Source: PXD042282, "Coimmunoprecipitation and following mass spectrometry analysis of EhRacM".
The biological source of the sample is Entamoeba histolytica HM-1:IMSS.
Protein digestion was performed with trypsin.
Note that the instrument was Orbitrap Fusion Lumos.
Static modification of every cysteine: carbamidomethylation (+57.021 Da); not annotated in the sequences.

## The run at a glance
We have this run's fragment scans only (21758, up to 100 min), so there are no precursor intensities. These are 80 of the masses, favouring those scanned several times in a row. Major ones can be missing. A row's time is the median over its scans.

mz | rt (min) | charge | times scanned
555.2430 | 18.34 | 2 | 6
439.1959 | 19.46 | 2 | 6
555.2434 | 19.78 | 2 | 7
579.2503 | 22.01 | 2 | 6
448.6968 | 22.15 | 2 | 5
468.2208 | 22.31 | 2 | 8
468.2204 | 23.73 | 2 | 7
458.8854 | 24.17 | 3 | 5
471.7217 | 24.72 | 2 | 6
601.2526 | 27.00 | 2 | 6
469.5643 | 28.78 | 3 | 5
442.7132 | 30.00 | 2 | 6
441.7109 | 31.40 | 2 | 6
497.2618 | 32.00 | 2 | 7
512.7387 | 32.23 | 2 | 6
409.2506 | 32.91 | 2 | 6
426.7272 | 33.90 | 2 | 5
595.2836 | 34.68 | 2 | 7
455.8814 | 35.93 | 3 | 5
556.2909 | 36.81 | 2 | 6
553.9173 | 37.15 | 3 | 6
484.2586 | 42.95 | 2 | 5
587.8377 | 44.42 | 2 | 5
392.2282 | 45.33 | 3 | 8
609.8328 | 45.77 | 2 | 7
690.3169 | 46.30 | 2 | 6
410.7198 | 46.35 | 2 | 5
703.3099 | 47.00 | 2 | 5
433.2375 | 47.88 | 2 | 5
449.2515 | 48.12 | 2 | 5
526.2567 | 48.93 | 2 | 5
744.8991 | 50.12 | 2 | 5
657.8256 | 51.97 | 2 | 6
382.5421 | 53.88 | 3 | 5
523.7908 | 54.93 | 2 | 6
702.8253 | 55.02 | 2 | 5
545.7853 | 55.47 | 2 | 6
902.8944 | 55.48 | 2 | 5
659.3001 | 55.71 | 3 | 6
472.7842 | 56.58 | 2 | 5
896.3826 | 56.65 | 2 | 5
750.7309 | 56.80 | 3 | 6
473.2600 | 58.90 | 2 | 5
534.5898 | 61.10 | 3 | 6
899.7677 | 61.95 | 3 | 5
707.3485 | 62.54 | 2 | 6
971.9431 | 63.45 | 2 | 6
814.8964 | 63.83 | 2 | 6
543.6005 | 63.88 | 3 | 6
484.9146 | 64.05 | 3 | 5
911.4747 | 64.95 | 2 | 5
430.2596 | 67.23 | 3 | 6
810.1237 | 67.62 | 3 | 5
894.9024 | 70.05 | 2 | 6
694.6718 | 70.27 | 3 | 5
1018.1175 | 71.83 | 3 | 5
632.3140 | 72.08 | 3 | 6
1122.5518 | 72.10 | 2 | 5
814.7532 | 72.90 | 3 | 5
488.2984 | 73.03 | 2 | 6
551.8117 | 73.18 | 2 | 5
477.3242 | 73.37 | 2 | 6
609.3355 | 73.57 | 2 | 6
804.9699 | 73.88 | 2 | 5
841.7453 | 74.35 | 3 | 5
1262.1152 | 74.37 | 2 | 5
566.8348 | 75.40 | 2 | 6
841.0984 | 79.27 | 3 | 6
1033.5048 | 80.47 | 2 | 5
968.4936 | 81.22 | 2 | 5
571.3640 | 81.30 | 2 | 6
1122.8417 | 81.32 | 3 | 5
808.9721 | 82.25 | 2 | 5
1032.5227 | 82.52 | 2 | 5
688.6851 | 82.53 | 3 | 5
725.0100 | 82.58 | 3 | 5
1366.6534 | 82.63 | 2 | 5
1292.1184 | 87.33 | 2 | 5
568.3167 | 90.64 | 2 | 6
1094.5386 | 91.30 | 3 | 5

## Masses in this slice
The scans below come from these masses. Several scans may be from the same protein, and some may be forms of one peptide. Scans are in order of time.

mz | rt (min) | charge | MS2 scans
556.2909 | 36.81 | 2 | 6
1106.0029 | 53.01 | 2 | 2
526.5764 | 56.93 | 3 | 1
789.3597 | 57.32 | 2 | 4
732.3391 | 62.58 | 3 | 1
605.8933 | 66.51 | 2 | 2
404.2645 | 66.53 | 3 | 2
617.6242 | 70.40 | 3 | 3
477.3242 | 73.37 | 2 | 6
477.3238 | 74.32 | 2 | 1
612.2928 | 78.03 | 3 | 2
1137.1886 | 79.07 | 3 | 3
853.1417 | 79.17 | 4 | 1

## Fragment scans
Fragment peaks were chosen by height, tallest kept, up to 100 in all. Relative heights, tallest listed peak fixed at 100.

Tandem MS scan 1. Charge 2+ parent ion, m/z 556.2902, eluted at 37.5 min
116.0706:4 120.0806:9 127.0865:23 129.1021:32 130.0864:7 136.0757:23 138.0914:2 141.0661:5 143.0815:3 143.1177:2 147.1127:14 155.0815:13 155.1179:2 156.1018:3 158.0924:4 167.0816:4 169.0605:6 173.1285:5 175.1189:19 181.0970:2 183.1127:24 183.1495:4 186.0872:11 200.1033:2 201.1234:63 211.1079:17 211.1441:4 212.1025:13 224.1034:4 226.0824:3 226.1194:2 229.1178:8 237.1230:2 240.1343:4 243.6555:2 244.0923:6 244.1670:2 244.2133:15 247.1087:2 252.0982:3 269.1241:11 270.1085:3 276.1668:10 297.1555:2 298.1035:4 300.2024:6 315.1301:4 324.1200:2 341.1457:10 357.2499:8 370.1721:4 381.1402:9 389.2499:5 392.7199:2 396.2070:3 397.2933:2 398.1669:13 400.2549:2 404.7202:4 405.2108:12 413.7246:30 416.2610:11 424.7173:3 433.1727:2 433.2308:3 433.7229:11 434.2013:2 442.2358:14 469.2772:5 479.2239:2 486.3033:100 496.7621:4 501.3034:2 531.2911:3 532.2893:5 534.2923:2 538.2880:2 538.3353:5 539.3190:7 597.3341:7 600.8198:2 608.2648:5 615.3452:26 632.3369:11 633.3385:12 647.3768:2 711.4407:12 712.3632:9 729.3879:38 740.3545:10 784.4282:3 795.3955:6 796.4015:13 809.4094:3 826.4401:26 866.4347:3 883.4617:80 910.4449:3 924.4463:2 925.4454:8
Call: EVGPNEPLTR - 0.99
Annotation:
- 127.0865: int(GP-28)
- 155.0815: int(GP)
- 158.0924: y(1)-17
- 175.1189: y(1)
- 183.1495: int(PL-28)
- 201.1234: a(2)
- 211.1079: b(2)-18
- 211.1441: int(PL)
- 212.1025: int(PN)
- 226.0824: int(NE-18)
- 229.1178: b(2)
- 244.0923: int(NE)
- 269.1241: int(GPN)
- 276.1668: y(2)
- 341.1457: int(PNE)
- 389.2499: y(3)
- 398.1669: int(GPNE)
- 404.7202: y(7)-18(2+)
- 405.2108: y(7)-17(2+)
- 413.7246: y(7)(2+)
- 433.2308: y(8)-18(2+)
- 433.7229: y(8)-17(2+)
- 442.2358: y(8)(2+)
- 469.2772: y(4)-17
- 479.2239: b(5)-18
- 486.3033: y(4)
- 597.3341: y(5)-18
- 608.2648: b(6)-18
- 615.3452: y(5)
- 712.3632: y(6)-17
- 729.3879: y(6)
- 809.4094: y(7)-17
- 826.4401: y(7)
- 866.4347: y(8)-17
- 883.4617: y(8)

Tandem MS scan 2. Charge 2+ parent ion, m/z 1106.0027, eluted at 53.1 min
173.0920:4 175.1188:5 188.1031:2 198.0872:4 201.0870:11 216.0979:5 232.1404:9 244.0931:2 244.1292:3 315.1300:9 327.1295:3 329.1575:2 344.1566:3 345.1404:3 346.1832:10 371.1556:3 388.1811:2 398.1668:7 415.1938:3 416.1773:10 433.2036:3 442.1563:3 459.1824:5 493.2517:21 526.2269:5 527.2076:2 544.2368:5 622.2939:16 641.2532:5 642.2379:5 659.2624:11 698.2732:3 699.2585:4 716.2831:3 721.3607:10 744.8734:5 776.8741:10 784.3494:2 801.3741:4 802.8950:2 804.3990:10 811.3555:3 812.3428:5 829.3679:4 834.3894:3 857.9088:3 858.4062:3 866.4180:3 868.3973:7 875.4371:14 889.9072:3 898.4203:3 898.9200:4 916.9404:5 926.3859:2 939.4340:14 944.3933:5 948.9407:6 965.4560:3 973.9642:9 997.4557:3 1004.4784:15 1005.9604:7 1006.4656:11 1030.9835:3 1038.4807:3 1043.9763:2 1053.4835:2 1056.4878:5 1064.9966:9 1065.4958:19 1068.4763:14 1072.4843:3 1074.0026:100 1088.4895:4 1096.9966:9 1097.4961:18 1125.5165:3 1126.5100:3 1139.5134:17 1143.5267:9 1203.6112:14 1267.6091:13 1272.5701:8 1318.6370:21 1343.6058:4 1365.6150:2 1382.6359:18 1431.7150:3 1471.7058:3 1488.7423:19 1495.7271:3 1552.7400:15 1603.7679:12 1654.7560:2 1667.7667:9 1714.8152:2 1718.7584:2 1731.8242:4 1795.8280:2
Call: AENTQDGIDKAEAM(+15.99)VEFNGR - 0.99
Annotation:
- 173.0920: a(2)
- 175.1188: y(1)
- 188.1031: int(NT-28)
- 198.0872: int(NT-18)
- 201.0870: b(2)
- 216.0979: int(NT)
- 232.1404: y(2)
- 244.0931: int(EN)
- 244.1292: int(DK)
- 315.1300: b(3)
- 327.1295: int(ENT-18)
- 329.1575: y(3)-17
- 344.1566: int(NTQ)
- 345.1404: int(ENT)
- 346.1832: y(3)
- 388.1811: a(4)
- 398.1668: b(4)-18
- 416.1773: b(4)
- 459.1824: int(NTQD)
- 493.2517: y(4)
- 526.2269: b(5)-18
- 527.2076: b(5)-17
- 544.2368: b(5)
- 622.2939: y(5)
- 641.2532: b(6)-18
- 642.2379: b(6)-17
- 659.2624: b(6)
- 698.2732: b(7)-18
- 699.2585: b(7)-17
- 716.2831: b(7)
- 721.3607: y(6)
- 744.8734: y(14)-64(2+)
- 776.8741: y(14)(2+)
- 801.3741: a(8)
- 804.3990: y(7)-64
- 811.3555: b(8)-18
- 812.3428: b(8)-17
- 829.3679: b(8)
- 834.3894: y(15)(2+)
- 866.4180: y(16)-64(2+)
- 868.3973: y(7)
- 875.4371: y(8)-64
- 889.9072: y(16)-17(2+)
- 898.4203: y(16)(2+)
- 898.9200: y(16)(2+)+i
- 916.9404: y(17)-64(2+)
- 926.3859: b(9)-18
- 939.4340: y(8)
- 944.3933: b(9)
- 948.9407: y(17)(2+)
- 973.9642: y(18)-64(2+)
- 997.4557: y(18)-17(2+)
- 1004.4784: y(9)-64
- 1005.9604: y(18)(2+)
- 1006.4656: y(18)(2+)+i
- 1068.4763: y(9)
- 1072.4843: b(10)
- 1074.0026: prec-64(2+)
- 1096.9966: prec-18(2+)
- 1097.4961: prec-17(2+)
- 1125.5165: b(11)-18
- 1126.5100: b(11)-17
- 1139.5134: y(10)
- 1143.5267: b(11)
- 1203.6112: y(11)-64
- 1267.6091: y(11)
- 1272.5701: b(12)
- 1318.6370: y(12)-64
- 1343.6058: b(13)
- 1365.6150: y(12)-17
- 1382.6359: y(12)
- 1431.7150: y(13)-64
- 1488.7423: y(14)-64
- 1495.7271: y(13)
- 1552.7400: y(14)
- 1603.7679: y(15)-64
- 1654.7560: b(16)-64
- 1667.7667: y(15)
- 1718.7584: b(16)
- 1731.8242: y(16)-64
- 1795.8280: y(16)

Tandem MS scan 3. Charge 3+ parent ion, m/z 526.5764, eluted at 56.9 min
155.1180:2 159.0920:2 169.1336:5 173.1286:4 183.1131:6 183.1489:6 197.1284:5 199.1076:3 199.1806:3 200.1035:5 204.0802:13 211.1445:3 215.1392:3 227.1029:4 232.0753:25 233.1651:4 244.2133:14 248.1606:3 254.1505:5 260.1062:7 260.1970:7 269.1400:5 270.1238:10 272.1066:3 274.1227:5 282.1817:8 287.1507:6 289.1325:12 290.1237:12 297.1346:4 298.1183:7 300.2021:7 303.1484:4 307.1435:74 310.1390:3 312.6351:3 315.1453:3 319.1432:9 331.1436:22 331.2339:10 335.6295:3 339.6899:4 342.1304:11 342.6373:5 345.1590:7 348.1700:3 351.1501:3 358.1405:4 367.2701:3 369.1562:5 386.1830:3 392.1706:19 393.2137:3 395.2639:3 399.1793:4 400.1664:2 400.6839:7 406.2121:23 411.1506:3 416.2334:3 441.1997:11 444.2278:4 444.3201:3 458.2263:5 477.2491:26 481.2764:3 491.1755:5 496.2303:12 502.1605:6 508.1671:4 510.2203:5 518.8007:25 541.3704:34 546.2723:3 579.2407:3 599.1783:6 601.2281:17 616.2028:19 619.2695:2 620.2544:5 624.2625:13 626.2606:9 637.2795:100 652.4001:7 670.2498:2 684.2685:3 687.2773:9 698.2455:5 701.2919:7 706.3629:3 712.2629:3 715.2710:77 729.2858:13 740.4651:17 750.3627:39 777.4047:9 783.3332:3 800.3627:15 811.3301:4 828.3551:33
Call: VPEDCNIICAVCK - 0.99
Annotation:
- 169.1336: a(2)
- 197.1284: b(2)
- 199.1076: int(PE-28)
- 204.0802: int(CA-28)
- 227.1029: int(PE)
- 232.0753: int(CA)
- 260.1062: int(VC)
- 274.1227: int(IC)
- 289.1325: y(2)-18
- 307.1435: y(2)
- 319.1432: y(5)(2+)
- 331.1436: int(CAV)
- 342.1304: int(PED)
- 345.1590: int(ICA)
- 406.2121: y(3)
- 441.1997: b(4)
- 444.2278: int(ICAV)
- 477.2491: y(4)
- 491.1755: int(CAVC)
- 502.1605: int(PEDC)
- 601.2281: b(5)
- 616.2028: int(PEDCN)
- 620.2544: y(5)-17
- 637.2795: y(5)
- 687.2773: a(6)
- 698.2455: b(6)-17
- 715.2710: b(6)
- 729.2858: int(PEDCNI)
- 750.3627: y(6)
- 800.3627: a(7)
- 811.3301: b(7)-17
- 828.3551: b(7)

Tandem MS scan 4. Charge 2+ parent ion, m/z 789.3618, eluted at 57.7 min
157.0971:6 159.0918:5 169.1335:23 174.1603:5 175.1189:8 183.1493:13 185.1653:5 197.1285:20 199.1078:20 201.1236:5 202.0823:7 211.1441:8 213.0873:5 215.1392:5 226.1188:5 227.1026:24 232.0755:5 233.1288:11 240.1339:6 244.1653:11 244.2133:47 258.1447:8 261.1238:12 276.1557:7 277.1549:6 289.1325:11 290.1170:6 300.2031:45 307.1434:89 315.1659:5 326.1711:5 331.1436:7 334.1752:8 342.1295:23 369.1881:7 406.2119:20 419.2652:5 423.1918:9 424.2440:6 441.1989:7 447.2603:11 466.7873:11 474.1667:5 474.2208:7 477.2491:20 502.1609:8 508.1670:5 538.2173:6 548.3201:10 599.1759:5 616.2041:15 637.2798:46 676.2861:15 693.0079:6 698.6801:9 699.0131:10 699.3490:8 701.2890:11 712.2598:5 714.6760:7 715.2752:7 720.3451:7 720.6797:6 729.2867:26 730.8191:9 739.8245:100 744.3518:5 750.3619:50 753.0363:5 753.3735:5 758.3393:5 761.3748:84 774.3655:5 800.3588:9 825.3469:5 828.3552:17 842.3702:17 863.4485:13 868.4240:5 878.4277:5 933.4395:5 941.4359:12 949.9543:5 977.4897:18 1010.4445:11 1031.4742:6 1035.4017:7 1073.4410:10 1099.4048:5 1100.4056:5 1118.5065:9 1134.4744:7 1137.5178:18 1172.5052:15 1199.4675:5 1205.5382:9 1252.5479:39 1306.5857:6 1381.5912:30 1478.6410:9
Same neutral mass as scan 3, in a different charge state. Recurring here: scan 3's b(4), b(6), b(7), y(2), y(3), y(4), y(5) and y(6).
Call: VPEDCNIICAVCK - 0.99
Annotation:
- 169.1335: a(2)
- 197.1285: b(2)
- 199.1078: int(PE-28)
- 227.1026: int(PE)
- 232.0755: int(CA)
- 289.1325: y(2)-18
- 290.1170: y(2)-17
- 307.1434: y(2)
- 326.1711: b(3)
- 331.1436: int(CAV)
- 342.1295: int(PED)
- 406.2119: y(3)
- 423.1918: b(4)-18
- 441.1989: b(4)
- 477.2491: y(4)
- 502.1609: int(PEDC)
- 616.2041: int(PEDCN)
- 637.2798: y(5)
- 715.2752: b(6)
- 729.2867: int(PEDCNI)
- 730.8191: y(12)-18(2+)
- 739.8245: y(12)(2+)
- 750.3619: y(6)
- 800.3588: a(7)
- 828.3552: b(7)
- 863.4485: y(7)
- 941.4359: b(8)
- 977.4897: y(8)
- 1137.5178: y(9)
- 1172.5052: b(10)
- 1252.5479: y(10)
- 1381.5912: y(11)
- 1478.6410: y(12)

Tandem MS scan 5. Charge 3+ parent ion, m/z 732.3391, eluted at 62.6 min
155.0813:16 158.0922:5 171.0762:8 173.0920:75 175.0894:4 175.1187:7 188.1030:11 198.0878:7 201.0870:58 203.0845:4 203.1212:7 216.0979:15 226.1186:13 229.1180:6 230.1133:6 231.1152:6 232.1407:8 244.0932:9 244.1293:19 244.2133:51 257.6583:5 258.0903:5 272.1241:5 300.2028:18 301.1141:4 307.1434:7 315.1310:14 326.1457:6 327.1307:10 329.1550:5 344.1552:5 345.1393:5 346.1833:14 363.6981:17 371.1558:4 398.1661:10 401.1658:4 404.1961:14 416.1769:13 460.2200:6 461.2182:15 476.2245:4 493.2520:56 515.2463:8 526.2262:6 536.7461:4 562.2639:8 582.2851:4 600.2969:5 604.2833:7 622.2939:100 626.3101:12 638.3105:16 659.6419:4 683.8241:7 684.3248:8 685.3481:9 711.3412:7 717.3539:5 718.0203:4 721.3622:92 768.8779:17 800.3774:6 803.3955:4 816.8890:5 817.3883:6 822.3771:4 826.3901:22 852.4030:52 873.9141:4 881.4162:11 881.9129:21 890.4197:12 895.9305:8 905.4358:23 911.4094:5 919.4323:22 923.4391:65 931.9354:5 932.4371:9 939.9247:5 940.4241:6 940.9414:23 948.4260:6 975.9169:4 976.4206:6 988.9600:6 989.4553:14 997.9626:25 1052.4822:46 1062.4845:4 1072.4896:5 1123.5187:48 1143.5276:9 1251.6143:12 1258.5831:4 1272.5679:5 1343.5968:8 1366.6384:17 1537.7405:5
Compared with scan 2, this peptide measures about 16.00 Da lighter. The peaks in common include that scan's b(12), b(13), y(1), y(2), y(3), y(4), y(5) and y(6). Shifted by that mass: scan 2's y(7) to 852.4030, y(8) to 923.4391, y(9) to 1052.4822, y(10) to 1123.5187, y(11) to 1251.6143.
Call: AENTQDGIDKAEAMVEFNGR - 0.99
Annotation:
- 158.0922: y(1)-17
- 173.0920: a(2)
- 175.0894: int(AM-28)
- 175.1187: y(1)
- 188.1030: int(NT-28)
- 198.0878: int(NT-18)
- 201.0870: b(2)
- 203.0845: int(AM)
- 203.1212: int(MV-28)
- 216.0979: int(NT)
- 229.1180: int(ID)
- 230.1133: int(TQ)
- 231.1152: int(MV)
- 232.1407: y(2)
- 244.0932: int(EN)
- 244.1293: int(DK)
- 272.1241: int(AEA)
- 301.1141: int(QDG)
- 315.1310: b(3)
- 326.1457: int(NTQ-18)
- 327.1307: int(ENT-18)
- 329.1550: y(3)-17
- 344.1552: int(NTQ)
- 345.1393: int(ENT)
- 346.1833: y(3)
- 398.1661: b(4)-18
- 401.1658: int(DGID)
- 416.1769: b(4)
- 476.2245: y(4)-17
- 493.2520: y(4)
- 526.2262: b(5)-18
- 536.7461: b(10)(2+)
- 562.2639: y(10)(2+)
- 604.2833: y(5)-18
- 622.2939: y(5)
- 626.3101: y(11)(2+)
- 683.8241: y(12)(2+)
- 684.3248: y(12)(2+)+i
- 721.3622: y(6)
- 768.8779: y(14)(2+)
- 817.3883: y(15)-18(2+)
- 826.3901: y(15)(2+)
- 852.4030: y(7)
- 881.4162: y(16)-18(2+)
- 881.9129: y(16)-17(2+)
- 890.4197: y(16)(2+)
- 905.4358: y(8)-18
- 923.4391: y(8)
- 931.9354: y(17)-18(2+)
- 932.4371: y(17)-17(2+)
- 940.9414: y(17)(2+)
- 988.9600: y(18)-18(2+)
- 989.4553: y(18)-17(2+)
- 997.9626: y(18)(2+)
- 1052.4822: y(9)
- 1062.4845: y(19)(2+)
- 1072.4896: b(10)
- 1123.5187: y(10)
- 1143.5276: b(11)
- 1251.6143: y(11)
- 1272.5679: b(12)
- 1343.5968: b(13)
- 1366.6384: y(12)

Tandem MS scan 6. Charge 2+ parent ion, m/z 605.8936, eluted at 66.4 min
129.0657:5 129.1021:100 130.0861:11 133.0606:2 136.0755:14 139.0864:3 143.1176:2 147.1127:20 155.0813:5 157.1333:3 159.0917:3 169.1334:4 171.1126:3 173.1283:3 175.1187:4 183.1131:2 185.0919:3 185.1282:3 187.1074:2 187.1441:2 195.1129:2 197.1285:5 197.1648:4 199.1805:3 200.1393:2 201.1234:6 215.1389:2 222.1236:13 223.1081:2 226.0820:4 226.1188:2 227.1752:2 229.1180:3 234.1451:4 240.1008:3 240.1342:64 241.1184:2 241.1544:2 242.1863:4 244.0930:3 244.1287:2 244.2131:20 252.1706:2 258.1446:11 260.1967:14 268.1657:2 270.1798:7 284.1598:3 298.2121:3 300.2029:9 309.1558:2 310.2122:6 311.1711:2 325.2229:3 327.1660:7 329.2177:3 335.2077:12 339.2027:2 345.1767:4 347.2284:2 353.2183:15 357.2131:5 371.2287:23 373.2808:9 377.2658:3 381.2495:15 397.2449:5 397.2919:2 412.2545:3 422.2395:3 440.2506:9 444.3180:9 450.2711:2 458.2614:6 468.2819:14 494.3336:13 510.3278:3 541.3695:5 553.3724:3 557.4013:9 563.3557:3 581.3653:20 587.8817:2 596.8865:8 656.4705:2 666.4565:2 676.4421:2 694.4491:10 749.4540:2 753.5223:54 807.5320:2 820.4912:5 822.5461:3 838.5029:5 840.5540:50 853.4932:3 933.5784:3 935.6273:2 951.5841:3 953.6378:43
Call: EKLSPVLAILK - 0.99
Annotation:
- 129.1021: y(1)-18
- 130.0861: y(1)-17
- 147.1127: y(1)
- 157.1333: int(LA-28)
- 169.1334: int(PV-28)
- 173.1283: int(LS-28)
- 183.1131: int(LS-18)
- 185.0919: int(SP)
- 185.1282: int(LA)
- 197.1285: int(PV)
- 199.1805: int(IL-28)
- 201.1234: int(LS)
- 227.1752: int(IL)
- 240.1342: b(2)-18
- 241.1184: b(2)-17
- 242.1863: y(2)-18
- 258.1446: b(2)
- 260.1967: y(2)
- 284.1598: int(SPV)
- 298.2121: int(LAI)
- 310.2122: int(PVL)
- 329.2177: int(KLS)
- 353.2183: b(3)-18
- 371.2287: b(3)
- 373.2808: y(3)
- 377.2658: y(7)(2+)
- 381.2495: int(PVLA)
- 397.2449: int(LSPV)
- 440.2506: b(4)-18
- 444.3180: y(4)
- 458.2614: b(4)
- 494.3336: int(PVLAI)
- 541.3695: y(10)(2+)
- 557.4013: y(5)
- 596.8865: prec-18(2+)
- 656.4705: y(6)
- 749.4540: b(7)-18
- 753.5223: y(7)
- 820.4912: b(8)-18
- 822.5461: y(8)-18
- 838.5029: b(8)
- 840.5540: y(8)
- 933.5784: b(9)-18
- 935.6273: y(9)-18
- 951.5841: b(9)
- 953.6378: y(9)

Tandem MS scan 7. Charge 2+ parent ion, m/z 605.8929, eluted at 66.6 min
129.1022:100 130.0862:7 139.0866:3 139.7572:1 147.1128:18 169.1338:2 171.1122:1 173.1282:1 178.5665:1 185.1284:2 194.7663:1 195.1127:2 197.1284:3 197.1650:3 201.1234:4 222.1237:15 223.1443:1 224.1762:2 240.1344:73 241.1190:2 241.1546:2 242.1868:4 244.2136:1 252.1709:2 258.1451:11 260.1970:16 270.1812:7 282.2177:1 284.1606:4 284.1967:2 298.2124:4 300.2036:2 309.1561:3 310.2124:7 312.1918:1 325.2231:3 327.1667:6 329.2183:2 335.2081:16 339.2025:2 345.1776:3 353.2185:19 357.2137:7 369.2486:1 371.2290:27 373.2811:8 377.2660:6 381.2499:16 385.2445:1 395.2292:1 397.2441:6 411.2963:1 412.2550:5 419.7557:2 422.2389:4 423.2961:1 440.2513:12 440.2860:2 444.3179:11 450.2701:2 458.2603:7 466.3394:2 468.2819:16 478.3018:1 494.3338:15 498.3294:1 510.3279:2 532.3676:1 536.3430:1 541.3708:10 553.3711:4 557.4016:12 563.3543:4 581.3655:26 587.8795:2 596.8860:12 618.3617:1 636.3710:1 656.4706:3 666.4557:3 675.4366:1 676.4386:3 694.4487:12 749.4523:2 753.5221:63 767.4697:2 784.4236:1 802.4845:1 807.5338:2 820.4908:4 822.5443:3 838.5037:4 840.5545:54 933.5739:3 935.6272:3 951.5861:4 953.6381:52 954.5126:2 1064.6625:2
Same precursor as scan 6 and at about the same time. Recurring here: that scan's y(4), y(5), y(6), y(7), y(7)(2+), y(8), y(9) and y(10)(2+).
Call: EKLSPVLAILK - 0.99
Annotation:
- 129.1022: y(1)-18
- 130.0862: y(1)-17
- 147.1128: y(1)
- 169.1338: int(PV-28)
- 173.1282: int(LS-28)
- 185.1284: int(LA)
- 197.1284: int(PV)
- 201.1234: int(LS)
- 240.1344: b(2)-18
- 241.1190: b(2)-17
- 242.1868: y(2)-18
- 258.1451: b(2)
- 260.1970: y(2)
- 284.1606: int(SPV)
- 284.1967: int(VLA)
- 298.2124: int(LAI)
- 310.2124: int(PVL)
- 329.2183: int(KLS)
- 353.2185: b(3)-18
- 371.2290: b(3)
- 373.2811: y(3)
- 377.2660: y(7)(2+)
- 381.2499: int(PVLA)
- 397.2441: int(LSPV)
- 411.2963: int(LAIL)
- 419.7557: b(8)(2+)
- 440.2513: b(4)-18
- 444.3179: y(4)
- 458.2603: b(4)
- 494.3338: int(PVLAI)
- 532.3676: y(10)-18(2+)
- 541.3708: y(10)(2+)
- 557.4016: y(5)
- 596.8860: prec-18(2+)
- 636.3710: b(6)-18
- 656.4706: y(6)
- 749.4523: b(7)-18
- 753.5221: y(7)
- 767.4697: b(7)
- 820.4908: b(8)-18
- 822.5443: y(8)-18
- 838.5037: b(8)
- 840.5545: y(8)
- 933.5739: b(9)-18
- 935.6272: y(9)-18
- 951.5861: b(9)
- 953.6381: y(9)
- 1064.6625: b(10)

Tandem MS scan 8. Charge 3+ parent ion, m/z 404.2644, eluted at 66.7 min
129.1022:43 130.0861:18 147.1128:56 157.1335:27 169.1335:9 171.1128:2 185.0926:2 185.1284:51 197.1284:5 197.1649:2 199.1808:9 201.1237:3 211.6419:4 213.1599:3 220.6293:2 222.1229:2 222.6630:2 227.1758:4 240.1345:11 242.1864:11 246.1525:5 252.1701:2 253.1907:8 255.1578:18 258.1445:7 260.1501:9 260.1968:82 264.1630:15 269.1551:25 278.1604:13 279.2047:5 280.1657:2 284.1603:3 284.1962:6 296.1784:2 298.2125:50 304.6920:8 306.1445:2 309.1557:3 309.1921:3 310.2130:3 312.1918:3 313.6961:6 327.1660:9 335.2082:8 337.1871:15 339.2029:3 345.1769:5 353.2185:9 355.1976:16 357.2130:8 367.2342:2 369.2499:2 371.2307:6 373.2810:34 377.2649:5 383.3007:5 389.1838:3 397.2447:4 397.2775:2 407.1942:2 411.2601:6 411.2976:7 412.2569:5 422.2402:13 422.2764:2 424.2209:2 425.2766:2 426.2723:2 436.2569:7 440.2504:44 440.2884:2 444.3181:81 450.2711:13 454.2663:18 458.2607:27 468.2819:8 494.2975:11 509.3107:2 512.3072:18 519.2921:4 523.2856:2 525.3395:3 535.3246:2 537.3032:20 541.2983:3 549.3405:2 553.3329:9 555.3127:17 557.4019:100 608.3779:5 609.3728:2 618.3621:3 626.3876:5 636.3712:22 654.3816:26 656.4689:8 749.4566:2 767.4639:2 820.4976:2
The same neutral mass as scan 7, at another charge and at about the same time. Recurring here: that scan's b(7), y(1), y(2), y(3), y(4), y(5), y(6) and y(7)(2+).
Call: EKLSPVLAILK - 0.99
Annotation:
- 129.1022: y(1)-18
- 130.0861: y(1)-17
- 147.1128: y(1)
- 157.1335: int(LA-28)
- 169.1335: int(PV-28)
- 185.0926: int(SP)
- 185.1284: int(LA)
- 197.1284: int(PV)
- 199.1808: int(IL-28)
- 201.1237: int(LS)
- 213.1599: int(VL)
- 220.6293: b(4)-18(2+)
- 222.6630: y(4)(2+)
- 227.1758: int(IL)
- 240.1345: b(2)-18
- 242.1864: y(2)-18
- 258.1445: b(2)
- 260.1968: y(2)
- 269.1551: b(5)-18(2+)
- 278.1604: b(5)(2+)
- 279.2047: y(5)(2+)
- 284.1603: int(SPV)
- 284.1962: int(VLA)
- 298.2125: int(LAI)
- 310.2130: int(PVL)
- 353.2185: b(3)-18
- 371.2307: b(3)
- 373.2810: y(3)
- 377.2649: y(7)(2+)
- 397.2447: int(LSPV)
- 397.2775: int(VLAI)
- 411.2976: int(LAIL)
- 426.2723: int(KLSP)
- 440.2504: b(4)-18
- 444.3181: y(4)
- 458.2607: b(4)
- 537.3032: b(5)-18
- 555.3127: b(5)
- 557.4019: y(5)
- 626.3876: a(6)
- 636.3712: b(6)-18
- 654.3816: b(6)
- 656.4689: y(6)
- 749.4566: b(7)-18
- 767.4639: b(7)
- 820.4976: b(8)-18

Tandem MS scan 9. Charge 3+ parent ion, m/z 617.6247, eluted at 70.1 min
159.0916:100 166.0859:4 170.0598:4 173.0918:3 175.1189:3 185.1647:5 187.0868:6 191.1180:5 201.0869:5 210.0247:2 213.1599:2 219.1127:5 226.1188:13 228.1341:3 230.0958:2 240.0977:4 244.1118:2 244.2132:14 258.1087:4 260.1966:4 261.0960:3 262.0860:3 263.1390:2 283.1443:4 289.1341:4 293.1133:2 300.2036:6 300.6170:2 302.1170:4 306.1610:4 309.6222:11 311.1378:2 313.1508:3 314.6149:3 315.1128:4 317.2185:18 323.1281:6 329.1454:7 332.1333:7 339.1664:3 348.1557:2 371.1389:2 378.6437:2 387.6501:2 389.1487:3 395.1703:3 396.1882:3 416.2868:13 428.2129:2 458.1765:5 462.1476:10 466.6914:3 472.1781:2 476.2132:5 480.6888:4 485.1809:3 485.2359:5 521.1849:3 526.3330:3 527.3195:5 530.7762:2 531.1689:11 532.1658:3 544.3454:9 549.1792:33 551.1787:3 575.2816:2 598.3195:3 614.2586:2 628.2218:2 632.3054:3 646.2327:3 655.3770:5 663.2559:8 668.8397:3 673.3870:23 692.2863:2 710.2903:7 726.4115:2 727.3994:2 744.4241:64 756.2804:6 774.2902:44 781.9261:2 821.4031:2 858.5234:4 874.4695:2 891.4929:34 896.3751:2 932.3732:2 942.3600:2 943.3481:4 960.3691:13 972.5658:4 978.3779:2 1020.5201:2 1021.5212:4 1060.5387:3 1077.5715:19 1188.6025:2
Call: CPGM(+15.99)SPQWFAEQVGIK - 0.98
Annotation:
- 159.0916: imm W
- 173.0918: int(AE-28)
- 191.1180: int(FA-28)
- 201.0869: int(AE)
- 219.1127: int(FA)
- 226.1188: int(PQ)
- 228.1341: int(QV)
- 230.0958: a(2)
- 240.0977: int(EQ-18)
- 258.1087: int(EQ)
- 260.1966: y(2)
- 302.1170: int(PGM(+15.99))
- 313.1508: int(SPQ)
- 315.1128: b(3)
- 317.2185: y(3)
- 329.1454: int(AEQ)
- 348.1557: int(FAE)
- 389.1487: int(PGM(+15.99)S)
- 416.2868: y(4)
- 428.2129: int(AEQV)
- 462.1476: b(4)
- 476.2132: int(FAEQ)
- 485.1809: b(5)-64
- 521.1849: a(5)
- 527.3195: y(5)-17
- 530.7762: y(9)-17(2+)
- 531.1689: b(5)-18
- 544.3454: y(5)
- 549.1792: b(5)
- 614.2586: int(PGM(+15.99)SPQ)
- 628.2218: b(6)-18
- 646.2327: b(6)
- 655.3770: y(6)-18
- 673.3870: y(6)
- 710.2903: b(7)-64
- 726.4115: y(7)-18
- 727.3994: y(7)-17
- 744.4241: y(7)
- 756.2804: b(7)-18
- 774.2902: b(7)
- 874.4695: y(8)-17
- 891.4929: y(8)
- 896.3751: b(8)-64
- 932.3732: a(8)
- 942.3600: b(8)-18
- 943.3481: b(8)-17
- 960.3691: b(8)
- 1060.5387: y(9)-17
- 1077.5715: y(9)
- 1188.6025: y(10)-17

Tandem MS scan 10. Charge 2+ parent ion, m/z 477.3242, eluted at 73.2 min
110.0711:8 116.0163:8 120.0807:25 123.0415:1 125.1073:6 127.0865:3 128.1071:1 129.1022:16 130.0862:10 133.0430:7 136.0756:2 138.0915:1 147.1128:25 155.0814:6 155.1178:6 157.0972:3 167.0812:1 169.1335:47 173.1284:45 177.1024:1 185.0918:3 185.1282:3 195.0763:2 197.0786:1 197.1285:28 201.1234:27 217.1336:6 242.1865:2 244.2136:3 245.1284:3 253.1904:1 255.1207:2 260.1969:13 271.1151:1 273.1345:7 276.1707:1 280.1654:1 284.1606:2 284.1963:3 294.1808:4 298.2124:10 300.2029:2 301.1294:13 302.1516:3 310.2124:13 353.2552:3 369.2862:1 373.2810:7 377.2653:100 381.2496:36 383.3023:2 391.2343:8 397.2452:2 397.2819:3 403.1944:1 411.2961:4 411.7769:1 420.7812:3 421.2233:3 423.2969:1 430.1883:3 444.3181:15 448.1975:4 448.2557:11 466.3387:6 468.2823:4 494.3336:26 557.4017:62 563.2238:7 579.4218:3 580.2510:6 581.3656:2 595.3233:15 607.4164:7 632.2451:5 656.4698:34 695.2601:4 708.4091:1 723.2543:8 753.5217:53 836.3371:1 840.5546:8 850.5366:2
Against scan 7, the neutral mass is about 257.14 Da lighter. Shared peaks include that scan's y(2), y(3), y(4), y(5), y(6), y(7), y(7)(2+) and y(8). Moved by the same mass: scan 7's b(4) to 201.1234 (b(2) here), b(8) to 581.3656 (b(6) here).
Call: LSPVLAILK - 0.99
Annotation:
- 129.1022: y(1)-18
- 130.0862: y(1)-17
- 147.1128: y(1)
- 157.0972: int(SP-28)
- 167.0812: int(SP-18)
- 169.1335: int(PV-28)
- 173.1284: a(2)
- 185.0918: int(SP)
- 185.1282: int(LA)
- 197.1285: int(PV)
- 201.1234: b(2)
- 242.1865: y(2)-18
- 260.1969: y(2)
- 280.1654: b(3)-18
- 284.1606: int(SPV)
- 284.1963: int(VLA)
- 298.2124: int(LAI)
- 310.2124: int(PVL)
- 373.2810: y(3)
- 377.2653: y(7)(2+)
- 381.2496: int(PVLA)
- 397.2452: b(4)
- 397.2819: int(VLAI)
- 411.2961: int(LAIL)
- 411.7769: y(8)-18(2+)
- 420.7812: y(8)(2+)
- 444.3181: y(4)
- 494.3336: int(PVLAI)
- 557.4017: y(5)
- 581.3656: b(6)
- 607.4164: int(PVLAIL)
- 656.4698: y(6)
- 753.5217: y(7)
- 840.5546: y(8)
Likely also present: HYFDCIFGPFK, charge 3, m/z 477.56; its peaks: y(2) 294.1808, b(2) 301.1294, y(3) 391.2343, b(3) 448.1975, y(4) 448.2557, b(4) 563.2238, y(5) 595.3233, y(6) 708.4091, b(5) 723.2543, b(6) 836.3371

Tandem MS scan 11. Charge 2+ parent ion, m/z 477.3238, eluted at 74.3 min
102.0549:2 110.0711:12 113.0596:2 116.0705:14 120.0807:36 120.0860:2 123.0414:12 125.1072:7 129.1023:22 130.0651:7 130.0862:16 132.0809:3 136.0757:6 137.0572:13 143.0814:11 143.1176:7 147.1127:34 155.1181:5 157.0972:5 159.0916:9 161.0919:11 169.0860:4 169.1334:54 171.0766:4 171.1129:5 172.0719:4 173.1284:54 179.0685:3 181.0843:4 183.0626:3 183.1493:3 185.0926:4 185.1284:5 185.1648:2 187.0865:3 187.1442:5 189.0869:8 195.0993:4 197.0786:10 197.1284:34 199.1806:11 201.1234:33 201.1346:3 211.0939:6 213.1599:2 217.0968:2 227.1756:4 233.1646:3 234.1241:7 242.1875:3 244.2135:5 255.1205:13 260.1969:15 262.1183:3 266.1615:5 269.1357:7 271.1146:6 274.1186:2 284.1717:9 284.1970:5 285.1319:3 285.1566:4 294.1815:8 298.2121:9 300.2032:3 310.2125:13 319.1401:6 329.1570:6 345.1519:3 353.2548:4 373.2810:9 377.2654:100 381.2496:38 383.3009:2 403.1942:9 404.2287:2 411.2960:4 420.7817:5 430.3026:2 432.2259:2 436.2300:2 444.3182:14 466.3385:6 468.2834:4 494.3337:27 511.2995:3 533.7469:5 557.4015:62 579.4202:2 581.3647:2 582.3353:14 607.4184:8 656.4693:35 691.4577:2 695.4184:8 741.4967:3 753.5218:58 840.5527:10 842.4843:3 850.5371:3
The same precursor as scan 10. Shared peaks include that scan's y(3), y(4), y(5), y(6), y(7), y(7)(2+), y(8) and y(8)(2+).
Call: LSPVLAILK - 0.99
Annotation:
- 129.1023: y(1)-18
- 130.0862: y(1)-17
- 147.1127: y(1)
- 157.0972: int(SP-28)
- 169.1334: int(PV-28)
- 173.1284: a(2)
- 185.0926: int(SP)
- 185.1284: int(LA)
- 185.1648: int(VL-28)
- 197.1284: int(PV)
- 199.1806: int(IL-28)
- 201.1234: b(2)
- 213.1599: int(VL)
- 227.1756: int(IL)
- 242.1875: y(2)-18
- 260.1969: y(2)
- 284.1970: int(VLA)
- 298.2121: int(LAI)
- 310.2125: int(PVL)
- 373.2810: y(3)
- 377.2654: y(7)(2+)
- 381.2496: int(PVLA)
- 411.2960: int(LAIL)
- 420.7817: y(8)(2+)
- 444.3182: y(4)
- 494.3337: int(PVLAI)
- 557.4015: y(5)
- 581.3647: b(6)
- 607.4184: int(PVLAIL)
- 656.4693: y(6)
- 753.5218: y(7)
- 840.5527: y(8)

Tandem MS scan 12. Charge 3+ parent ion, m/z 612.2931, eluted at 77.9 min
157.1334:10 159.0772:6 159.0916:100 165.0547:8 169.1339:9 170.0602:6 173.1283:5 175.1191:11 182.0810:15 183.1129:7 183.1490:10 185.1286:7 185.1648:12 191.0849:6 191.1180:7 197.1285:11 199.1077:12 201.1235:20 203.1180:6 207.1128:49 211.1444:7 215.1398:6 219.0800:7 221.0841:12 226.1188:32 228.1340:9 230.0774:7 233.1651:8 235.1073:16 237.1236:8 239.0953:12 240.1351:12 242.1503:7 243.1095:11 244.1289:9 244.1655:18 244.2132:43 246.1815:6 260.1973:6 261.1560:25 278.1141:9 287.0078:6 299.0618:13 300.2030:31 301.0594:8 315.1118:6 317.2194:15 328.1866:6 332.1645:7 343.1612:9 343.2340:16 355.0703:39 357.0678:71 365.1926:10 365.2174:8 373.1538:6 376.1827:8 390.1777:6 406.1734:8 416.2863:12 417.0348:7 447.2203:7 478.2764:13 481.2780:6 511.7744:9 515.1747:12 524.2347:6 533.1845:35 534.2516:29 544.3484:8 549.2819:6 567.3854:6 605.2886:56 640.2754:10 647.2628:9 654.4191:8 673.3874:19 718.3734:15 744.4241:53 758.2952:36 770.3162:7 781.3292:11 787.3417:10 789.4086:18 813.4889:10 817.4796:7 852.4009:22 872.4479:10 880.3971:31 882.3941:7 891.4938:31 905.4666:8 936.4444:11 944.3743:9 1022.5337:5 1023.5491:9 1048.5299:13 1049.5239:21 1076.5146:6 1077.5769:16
Against scan 9, this peptide measures about 15.99 Da lighter. The peaks in common include scan 9's y(2), y(3), y(4), y(5), y(6), y(7), y(8) and y(9). Moved by the same mass: scan 9's b(5) to 533.1845, b(7) to 758.2952, b(8) to 944.3743.
Call: CPGMSPQWFAEQVGIK - 0.99
Annotation:
- 159.0916: imm W
- 260.1973: y(2)
- 315.1118: b(3)
- 317.2194: y(3)
- 373.1538: int(PGMS)
- 416.2863: y(4)
- 515.1747: b(5)-18
- 533.1845: b(5)
- 544.3484: y(5)
- 673.3874: y(6)
- 744.4241: y(7)
- 758.2952: b(7)
- 891.4938: y(8)
- 944.3743: b(8)
- 1077.5769: y(9)

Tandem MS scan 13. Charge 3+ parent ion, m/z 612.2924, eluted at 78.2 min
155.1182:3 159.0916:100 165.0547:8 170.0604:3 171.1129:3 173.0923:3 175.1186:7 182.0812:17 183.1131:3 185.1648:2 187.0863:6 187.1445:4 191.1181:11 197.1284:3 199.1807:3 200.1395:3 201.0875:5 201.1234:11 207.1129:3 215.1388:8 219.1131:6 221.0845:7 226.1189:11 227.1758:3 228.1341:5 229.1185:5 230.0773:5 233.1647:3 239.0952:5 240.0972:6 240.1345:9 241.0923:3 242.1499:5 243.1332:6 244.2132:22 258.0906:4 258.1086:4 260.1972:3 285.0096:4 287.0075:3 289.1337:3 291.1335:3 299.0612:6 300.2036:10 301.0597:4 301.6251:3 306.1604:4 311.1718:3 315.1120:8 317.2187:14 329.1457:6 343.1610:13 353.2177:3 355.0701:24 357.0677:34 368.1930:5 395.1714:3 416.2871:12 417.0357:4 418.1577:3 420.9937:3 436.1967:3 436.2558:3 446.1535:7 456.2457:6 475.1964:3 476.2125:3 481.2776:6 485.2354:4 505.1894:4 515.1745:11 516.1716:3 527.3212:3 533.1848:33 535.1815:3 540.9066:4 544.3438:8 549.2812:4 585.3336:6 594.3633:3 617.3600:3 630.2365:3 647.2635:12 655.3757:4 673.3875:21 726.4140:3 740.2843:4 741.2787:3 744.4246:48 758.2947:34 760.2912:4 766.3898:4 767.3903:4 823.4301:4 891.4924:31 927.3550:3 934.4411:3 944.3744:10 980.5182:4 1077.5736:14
Same precursor as scan 12 and at about the same time. Recurring here: scan 12's y(2), y(3), y(4), y(5), y(6), y(7), y(8) and y(9).
Call: CPGMSPQWFAEQVGIK - 0.99
Annotation:
- 159.0916: imm W
- 171.1129: int(GI)
- 173.0923: int(AE-28)
- 191.1181: int(FA-28)
- 200.1395: int(QV-28)
- 201.0875: int(AE)
- 219.1131: int(FA)
- 226.1189: int(PQ)
- 228.1341: int(QV)
- 240.0972: int(EQ-18)
- 258.0906: b(2)
- 258.1086: int(EQ)
- 260.1972: y(2)
- 315.1120: b(3)
- 317.2187: y(3)
- 329.1457: int(AEQ)
- 416.2871: y(4)
- 418.1577: a(4)
- 446.1535: b(4)
- 476.2125: int(FAEQ)
- 505.1894: a(5)
- 515.1745: b(5)-18
- 527.3212: y(5)-17
- 533.1848: b(5)
- 544.3438: y(5)
- 630.2365: b(6)
- 655.3757: y(6)-18
- 673.3875: y(6)
- 726.4140: y(7)-18
- 740.2843: b(7)-18
- 744.4246: y(7)
- 758.2947: b(7)
- 891.4924: y(8)
- 927.3550: b(8)-17
- 944.3744: b(8)
- 1077.5736: y(9)

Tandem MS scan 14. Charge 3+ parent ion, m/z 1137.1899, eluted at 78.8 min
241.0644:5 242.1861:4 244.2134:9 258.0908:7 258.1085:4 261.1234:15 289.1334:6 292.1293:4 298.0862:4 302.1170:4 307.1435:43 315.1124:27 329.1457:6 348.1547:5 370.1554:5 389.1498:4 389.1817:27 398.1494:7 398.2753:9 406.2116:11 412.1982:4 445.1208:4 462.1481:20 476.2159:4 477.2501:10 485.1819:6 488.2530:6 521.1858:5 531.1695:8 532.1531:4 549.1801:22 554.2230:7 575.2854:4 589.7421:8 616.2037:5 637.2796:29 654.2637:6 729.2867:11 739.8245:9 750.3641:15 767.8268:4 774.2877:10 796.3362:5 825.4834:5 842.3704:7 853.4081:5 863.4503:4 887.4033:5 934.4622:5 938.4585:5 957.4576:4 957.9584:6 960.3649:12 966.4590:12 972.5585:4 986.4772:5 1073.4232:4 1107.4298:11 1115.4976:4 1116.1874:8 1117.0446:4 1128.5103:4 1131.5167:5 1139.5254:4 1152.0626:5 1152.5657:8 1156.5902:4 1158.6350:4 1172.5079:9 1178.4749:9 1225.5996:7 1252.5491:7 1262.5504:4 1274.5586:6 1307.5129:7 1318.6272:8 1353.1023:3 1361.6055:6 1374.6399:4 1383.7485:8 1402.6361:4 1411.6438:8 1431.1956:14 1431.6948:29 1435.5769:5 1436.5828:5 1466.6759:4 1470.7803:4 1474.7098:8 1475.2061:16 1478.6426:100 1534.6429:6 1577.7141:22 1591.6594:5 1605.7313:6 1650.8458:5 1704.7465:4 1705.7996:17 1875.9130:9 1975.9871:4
Against scan 9, this peptide measures about 1558.70 Da heavier. The peaks in common include that scan's b(3), b(4), b(5), b(7) and b(8). Shifted by that mass: that scan's y(3) to 1875.9130 (y(16) here).
Call: CPGM(+15.99)SPQWFAEQVGIKVPEDCNIICAVCK - 0.95
Annotation:
- 242.1861: int(IK)
- 258.0908: b(2)
- 258.1085: int(EQ)
- 289.1334: y(2)-18
- 302.1170: int(PGM(+15.99))
- 307.1435: y(2)
- 315.1124: b(3)
- 329.1457: int(AEQ)
- 348.1547: int(FAE)
- 389.1498: int(PGM(+15.99)S)
- 389.1817: y(3)-17
- 398.1494: b(4)-64
- 398.2753: int(VGIK)
- 406.2116: y(3)
- 412.1982: int(PQW)
- 462.1481: b(4)
- 476.2159: int(FAEQ)
- 477.2501: y(4)
- 485.1819: b(5)-64
- 521.1858: a(5)
- 531.1695: b(5)-18
- 549.1801: b(5)
- 616.2037: int(PEDCN)
- 637.2796: y(5)
- 729.2867: int(PEDCNI)
- 739.8245: y(12)(2+)
- 750.3641: y(6)
- 774.2877: b(7)
- 853.4081: y(14)(2+)
- 863.4503: y(7)
- 938.4585: y(16)(2+)
- 957.4576: b(17)-18(2+)
- 957.9584: b(17)-18(2+)+i
- 960.3649: b(8)
- 966.4590: b(17)(2+)
- 1107.4298: b(9)
- 1128.5103: b(20)-17(2+)
- 1131.5167: prec-17(3+)
- 1152.0626: y(20)(2+)
- 1152.5657: y(20)(2+)+i
- 1178.4749: b(10)
- 1225.5996: y(21)(2+)
- 1252.5491: y(10)
- 1307.5129: b(11)
- 1318.6272: y(22)(2+)
- 1431.1956: y(24)(2+)
- 1431.6948: y(24)(2+)+i
- 1435.5769: b(12)
- 1436.5828: b(12)+i
- 1474.7098: y(25)(2+)
- 1475.2061: y(25)(2+)+i
- 1478.6426: y(12)
- 1534.6429: b(13)
- 1577.7141: y(13)
- 1591.6594: b(14)
- 1704.7465: b(15)
- 1705.7996: y(14)
- 1875.9130: y(16)

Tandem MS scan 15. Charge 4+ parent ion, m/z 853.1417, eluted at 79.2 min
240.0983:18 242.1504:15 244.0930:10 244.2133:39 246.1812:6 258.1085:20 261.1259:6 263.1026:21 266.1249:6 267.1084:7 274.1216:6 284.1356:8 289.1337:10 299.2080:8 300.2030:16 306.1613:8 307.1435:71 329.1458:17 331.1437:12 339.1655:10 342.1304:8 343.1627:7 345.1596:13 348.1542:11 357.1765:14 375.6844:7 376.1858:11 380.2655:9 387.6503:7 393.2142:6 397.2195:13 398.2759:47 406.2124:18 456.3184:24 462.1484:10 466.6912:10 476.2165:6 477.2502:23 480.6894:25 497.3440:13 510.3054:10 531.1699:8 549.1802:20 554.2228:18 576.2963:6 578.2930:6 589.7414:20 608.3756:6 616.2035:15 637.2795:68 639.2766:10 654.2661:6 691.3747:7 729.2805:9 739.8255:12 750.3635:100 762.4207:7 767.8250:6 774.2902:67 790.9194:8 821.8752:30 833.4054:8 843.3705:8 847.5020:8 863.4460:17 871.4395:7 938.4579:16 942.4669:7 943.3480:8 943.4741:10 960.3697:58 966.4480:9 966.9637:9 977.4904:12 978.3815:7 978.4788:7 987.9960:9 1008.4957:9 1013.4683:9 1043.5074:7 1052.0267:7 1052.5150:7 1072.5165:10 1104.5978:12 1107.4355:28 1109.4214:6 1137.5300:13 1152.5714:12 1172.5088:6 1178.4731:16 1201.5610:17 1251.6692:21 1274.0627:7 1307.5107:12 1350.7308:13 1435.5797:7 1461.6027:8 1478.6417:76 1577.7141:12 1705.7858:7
Same neutral mass as scan 14, in a different charge state and at about the same time. Recurring here: that scan's y(5), y(6), y(7), y(12), y(12)(2+), y(13), y(14) and y(16)(2+).
Call: CPGM(+15.99)SPQWFAEQVGIKVPEDCNIICAVCK - 0.85; PCGM(+15.99)SPQWFAEQVGIKVPEDCNIICAVCK - 0.15
These differ by one swap of neighbours.
Annotation under the best match:
- 240.0983: int(EQ-18)
- 258.1085: int(EQ)
- 274.1216: int(IC)
- 289.1337: y(2)-18
- 299.2080: int(GIK)
- 307.1435: y(2)
- 329.1458: int(AEQ)
- 331.1437: int(CAV)
- 339.1655: int(EQV-18)
- 342.1304: int(PED)
- 345.1596: int(ICA)
- 348.1542: int(FAE)
- 357.1765: int(EQV)
- 375.6844: y(6)(2+)
- 398.2759: int(VGIK)
- 406.2124: y(3)
- 462.1484: b(4)
- 476.2165: int(FAEQ)
- 477.2502: y(4)
- 531.1699: b(5)-18
- 549.1802: b(5)
- 616.2035: int(PEDCN)
- 637.2795: y(5)
- 739.8255: y(12)(2+)
- 750.3635: y(6)
- 774.2902: b(7)
- 863.4460: y(7)
- 938.4579: y(16)(2+)
- 943.3480: b(8)-17
- 960.3697: b(8)
- 966.4480: b(17)(2+)
- 977.4904: y(8)
- 987.9960: y(17)(2+)
- 1043.5074: y(18)-17(2+)
- 1052.0267: y(18)(2+)
- 1107.4355: b(9)
- 1137.5300: y(9)
- 1178.4731: b(10)
- 1274.0627: b(22)(2+)
- 1307.5107: b(11)
- 1435.5797: b(12)
- 1461.6027: y(12)-17
- 1478.6417: y(12)
- 1577.7141: y(13)
- 1705.7858: y(14)

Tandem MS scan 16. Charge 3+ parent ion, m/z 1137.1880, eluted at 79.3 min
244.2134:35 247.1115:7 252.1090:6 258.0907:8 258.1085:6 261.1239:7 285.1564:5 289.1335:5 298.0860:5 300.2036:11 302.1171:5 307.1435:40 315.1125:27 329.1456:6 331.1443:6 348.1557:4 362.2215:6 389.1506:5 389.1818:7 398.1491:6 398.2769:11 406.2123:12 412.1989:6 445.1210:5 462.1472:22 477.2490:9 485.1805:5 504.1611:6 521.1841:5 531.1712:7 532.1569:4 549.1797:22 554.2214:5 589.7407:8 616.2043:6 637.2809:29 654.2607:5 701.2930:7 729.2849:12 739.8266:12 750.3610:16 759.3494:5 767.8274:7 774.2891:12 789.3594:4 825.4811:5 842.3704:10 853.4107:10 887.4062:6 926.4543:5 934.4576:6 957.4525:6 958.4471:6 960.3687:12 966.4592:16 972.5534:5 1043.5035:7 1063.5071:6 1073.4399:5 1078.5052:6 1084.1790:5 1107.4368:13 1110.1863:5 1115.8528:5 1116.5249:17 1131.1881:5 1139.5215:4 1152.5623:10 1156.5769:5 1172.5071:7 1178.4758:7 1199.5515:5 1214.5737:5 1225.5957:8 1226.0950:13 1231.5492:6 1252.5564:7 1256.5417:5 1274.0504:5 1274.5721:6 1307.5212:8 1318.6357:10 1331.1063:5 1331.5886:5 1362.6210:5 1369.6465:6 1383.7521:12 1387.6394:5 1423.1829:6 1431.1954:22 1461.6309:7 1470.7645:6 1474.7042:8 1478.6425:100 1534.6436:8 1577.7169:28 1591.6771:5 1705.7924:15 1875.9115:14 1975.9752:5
The same neutral mass as scan 15, in a different charge state and at about the same time. Recurring here: that scan's y(3), y(4), y(5), y(6), y(12), y(12)(2+), y(13) and y(14).
Call: CPGM(+15.99)SPQWFAEQVGIKVPEDCNIICAVCK - 0.98
Annotation:
- 258.0907: b(2)
- 258.1085: int(EQ)
- 285.1564: int(QVG)
- 289.1335: y(2)-18
- 302.1171: int(PGM(+15.99))
- 307.1435: y(2)
- 315.1125: b(3)
- 329.1456: int(AEQ)
- 331.1443: int(CAV)
- 348.1557: int(FAE)
- 389.1506: int(PGM(+15.99)S)
- 389.1818: y(3)-17
- 398.1491: b(4)-64
- 398.2769: int(VGIK)
- 406.2123: y(3)
- 412.1989: int(PQW)
- 462.1472: b(4)
- 477.2490: y(4)
- 485.1805: b(5)-64
- 521.1841: a(5)
- 531.1712: b(5)-18
- 549.1797: b(5)
- 616.2043: int(PEDCN)
- 637.2809: y(5)
- 729.2849: int(PEDCNI)
- 739.8266: y(12)(2+)
- 750.3610: y(6)
- 759.3494: int(PQWFAE)
- 774.2891: b(7)
- 789.3594: y(13)(2+)
- 853.4107: y(14)(2+)
- 957.4525: b(17)-18(2+)
- 960.3687: b(8)
- 966.4592: b(17)(2+)
- 1043.5035: y(18)-17(2+)
- 1107.4368: b(9)
- 1115.8528: prec-64(3+)
- 1131.1881: prec-18(3+)
- 1178.4758: b(10)
- 1225.5957: y(21)(2+)
- 1226.0950: y(21)(2+)+i
- 1252.5564: y(10)
- 1274.0504: b(22)(2+)
- 1307.5212: b(11)
- 1318.6357: y(22)(2+)
- 1431.1954: y(24)(2+)
- 1474.7042: y(25)(2+)
- 1478.6425: y(12)
- 1534.6436: b(13)
- 1577.7169: y(13)
- 1591.6771: b(14)
- 1705.7924: y(14)
- 1875.9115: y(16)

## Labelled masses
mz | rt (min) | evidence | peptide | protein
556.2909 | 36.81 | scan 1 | EVGPNEPLTR | ADH2
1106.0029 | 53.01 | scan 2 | AENTQDGIDKAEAM(+15.99)VEFNGR | ADH2
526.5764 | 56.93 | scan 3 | VPEDCNIICAVCK | ADH2
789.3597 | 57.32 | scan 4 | VPEDCNIICAVCK | ADH2
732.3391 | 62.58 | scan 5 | AENTQDGIDKAEAMVEFNGR | ADH2
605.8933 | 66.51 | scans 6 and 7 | EKLSPVLAILK | ADH2
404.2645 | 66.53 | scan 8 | EKLSPVLAILK | ADH2
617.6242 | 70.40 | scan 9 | CPGM(+15.99)SPQWFAEQVGIK | ADH2
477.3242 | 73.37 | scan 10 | LSPVLAILK | ADH2
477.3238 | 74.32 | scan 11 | LSPVLAILK | ADH2
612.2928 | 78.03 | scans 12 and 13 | CPGMSPQWFAEQVGIK | ADH2
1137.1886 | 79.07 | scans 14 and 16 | CPGM(+15.99)SPQWFAEQVGIKVPEDCNIICAVCK | ADH2
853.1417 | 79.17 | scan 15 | CPGM(+15.99)SPQWFAEQVGIKVPEDCNIICAVCK | ADH2

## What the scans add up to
- Scans 1, 2, 3, 4, 5, 6, 7, 8, 9, 10, 11, 12, 13, 14, 15 and 16: 7 peptides of Aldehyde-alcohol dehydrogenase 2 (ADH2, Q24803). These scans cover residues 311-380 of its 870 residues.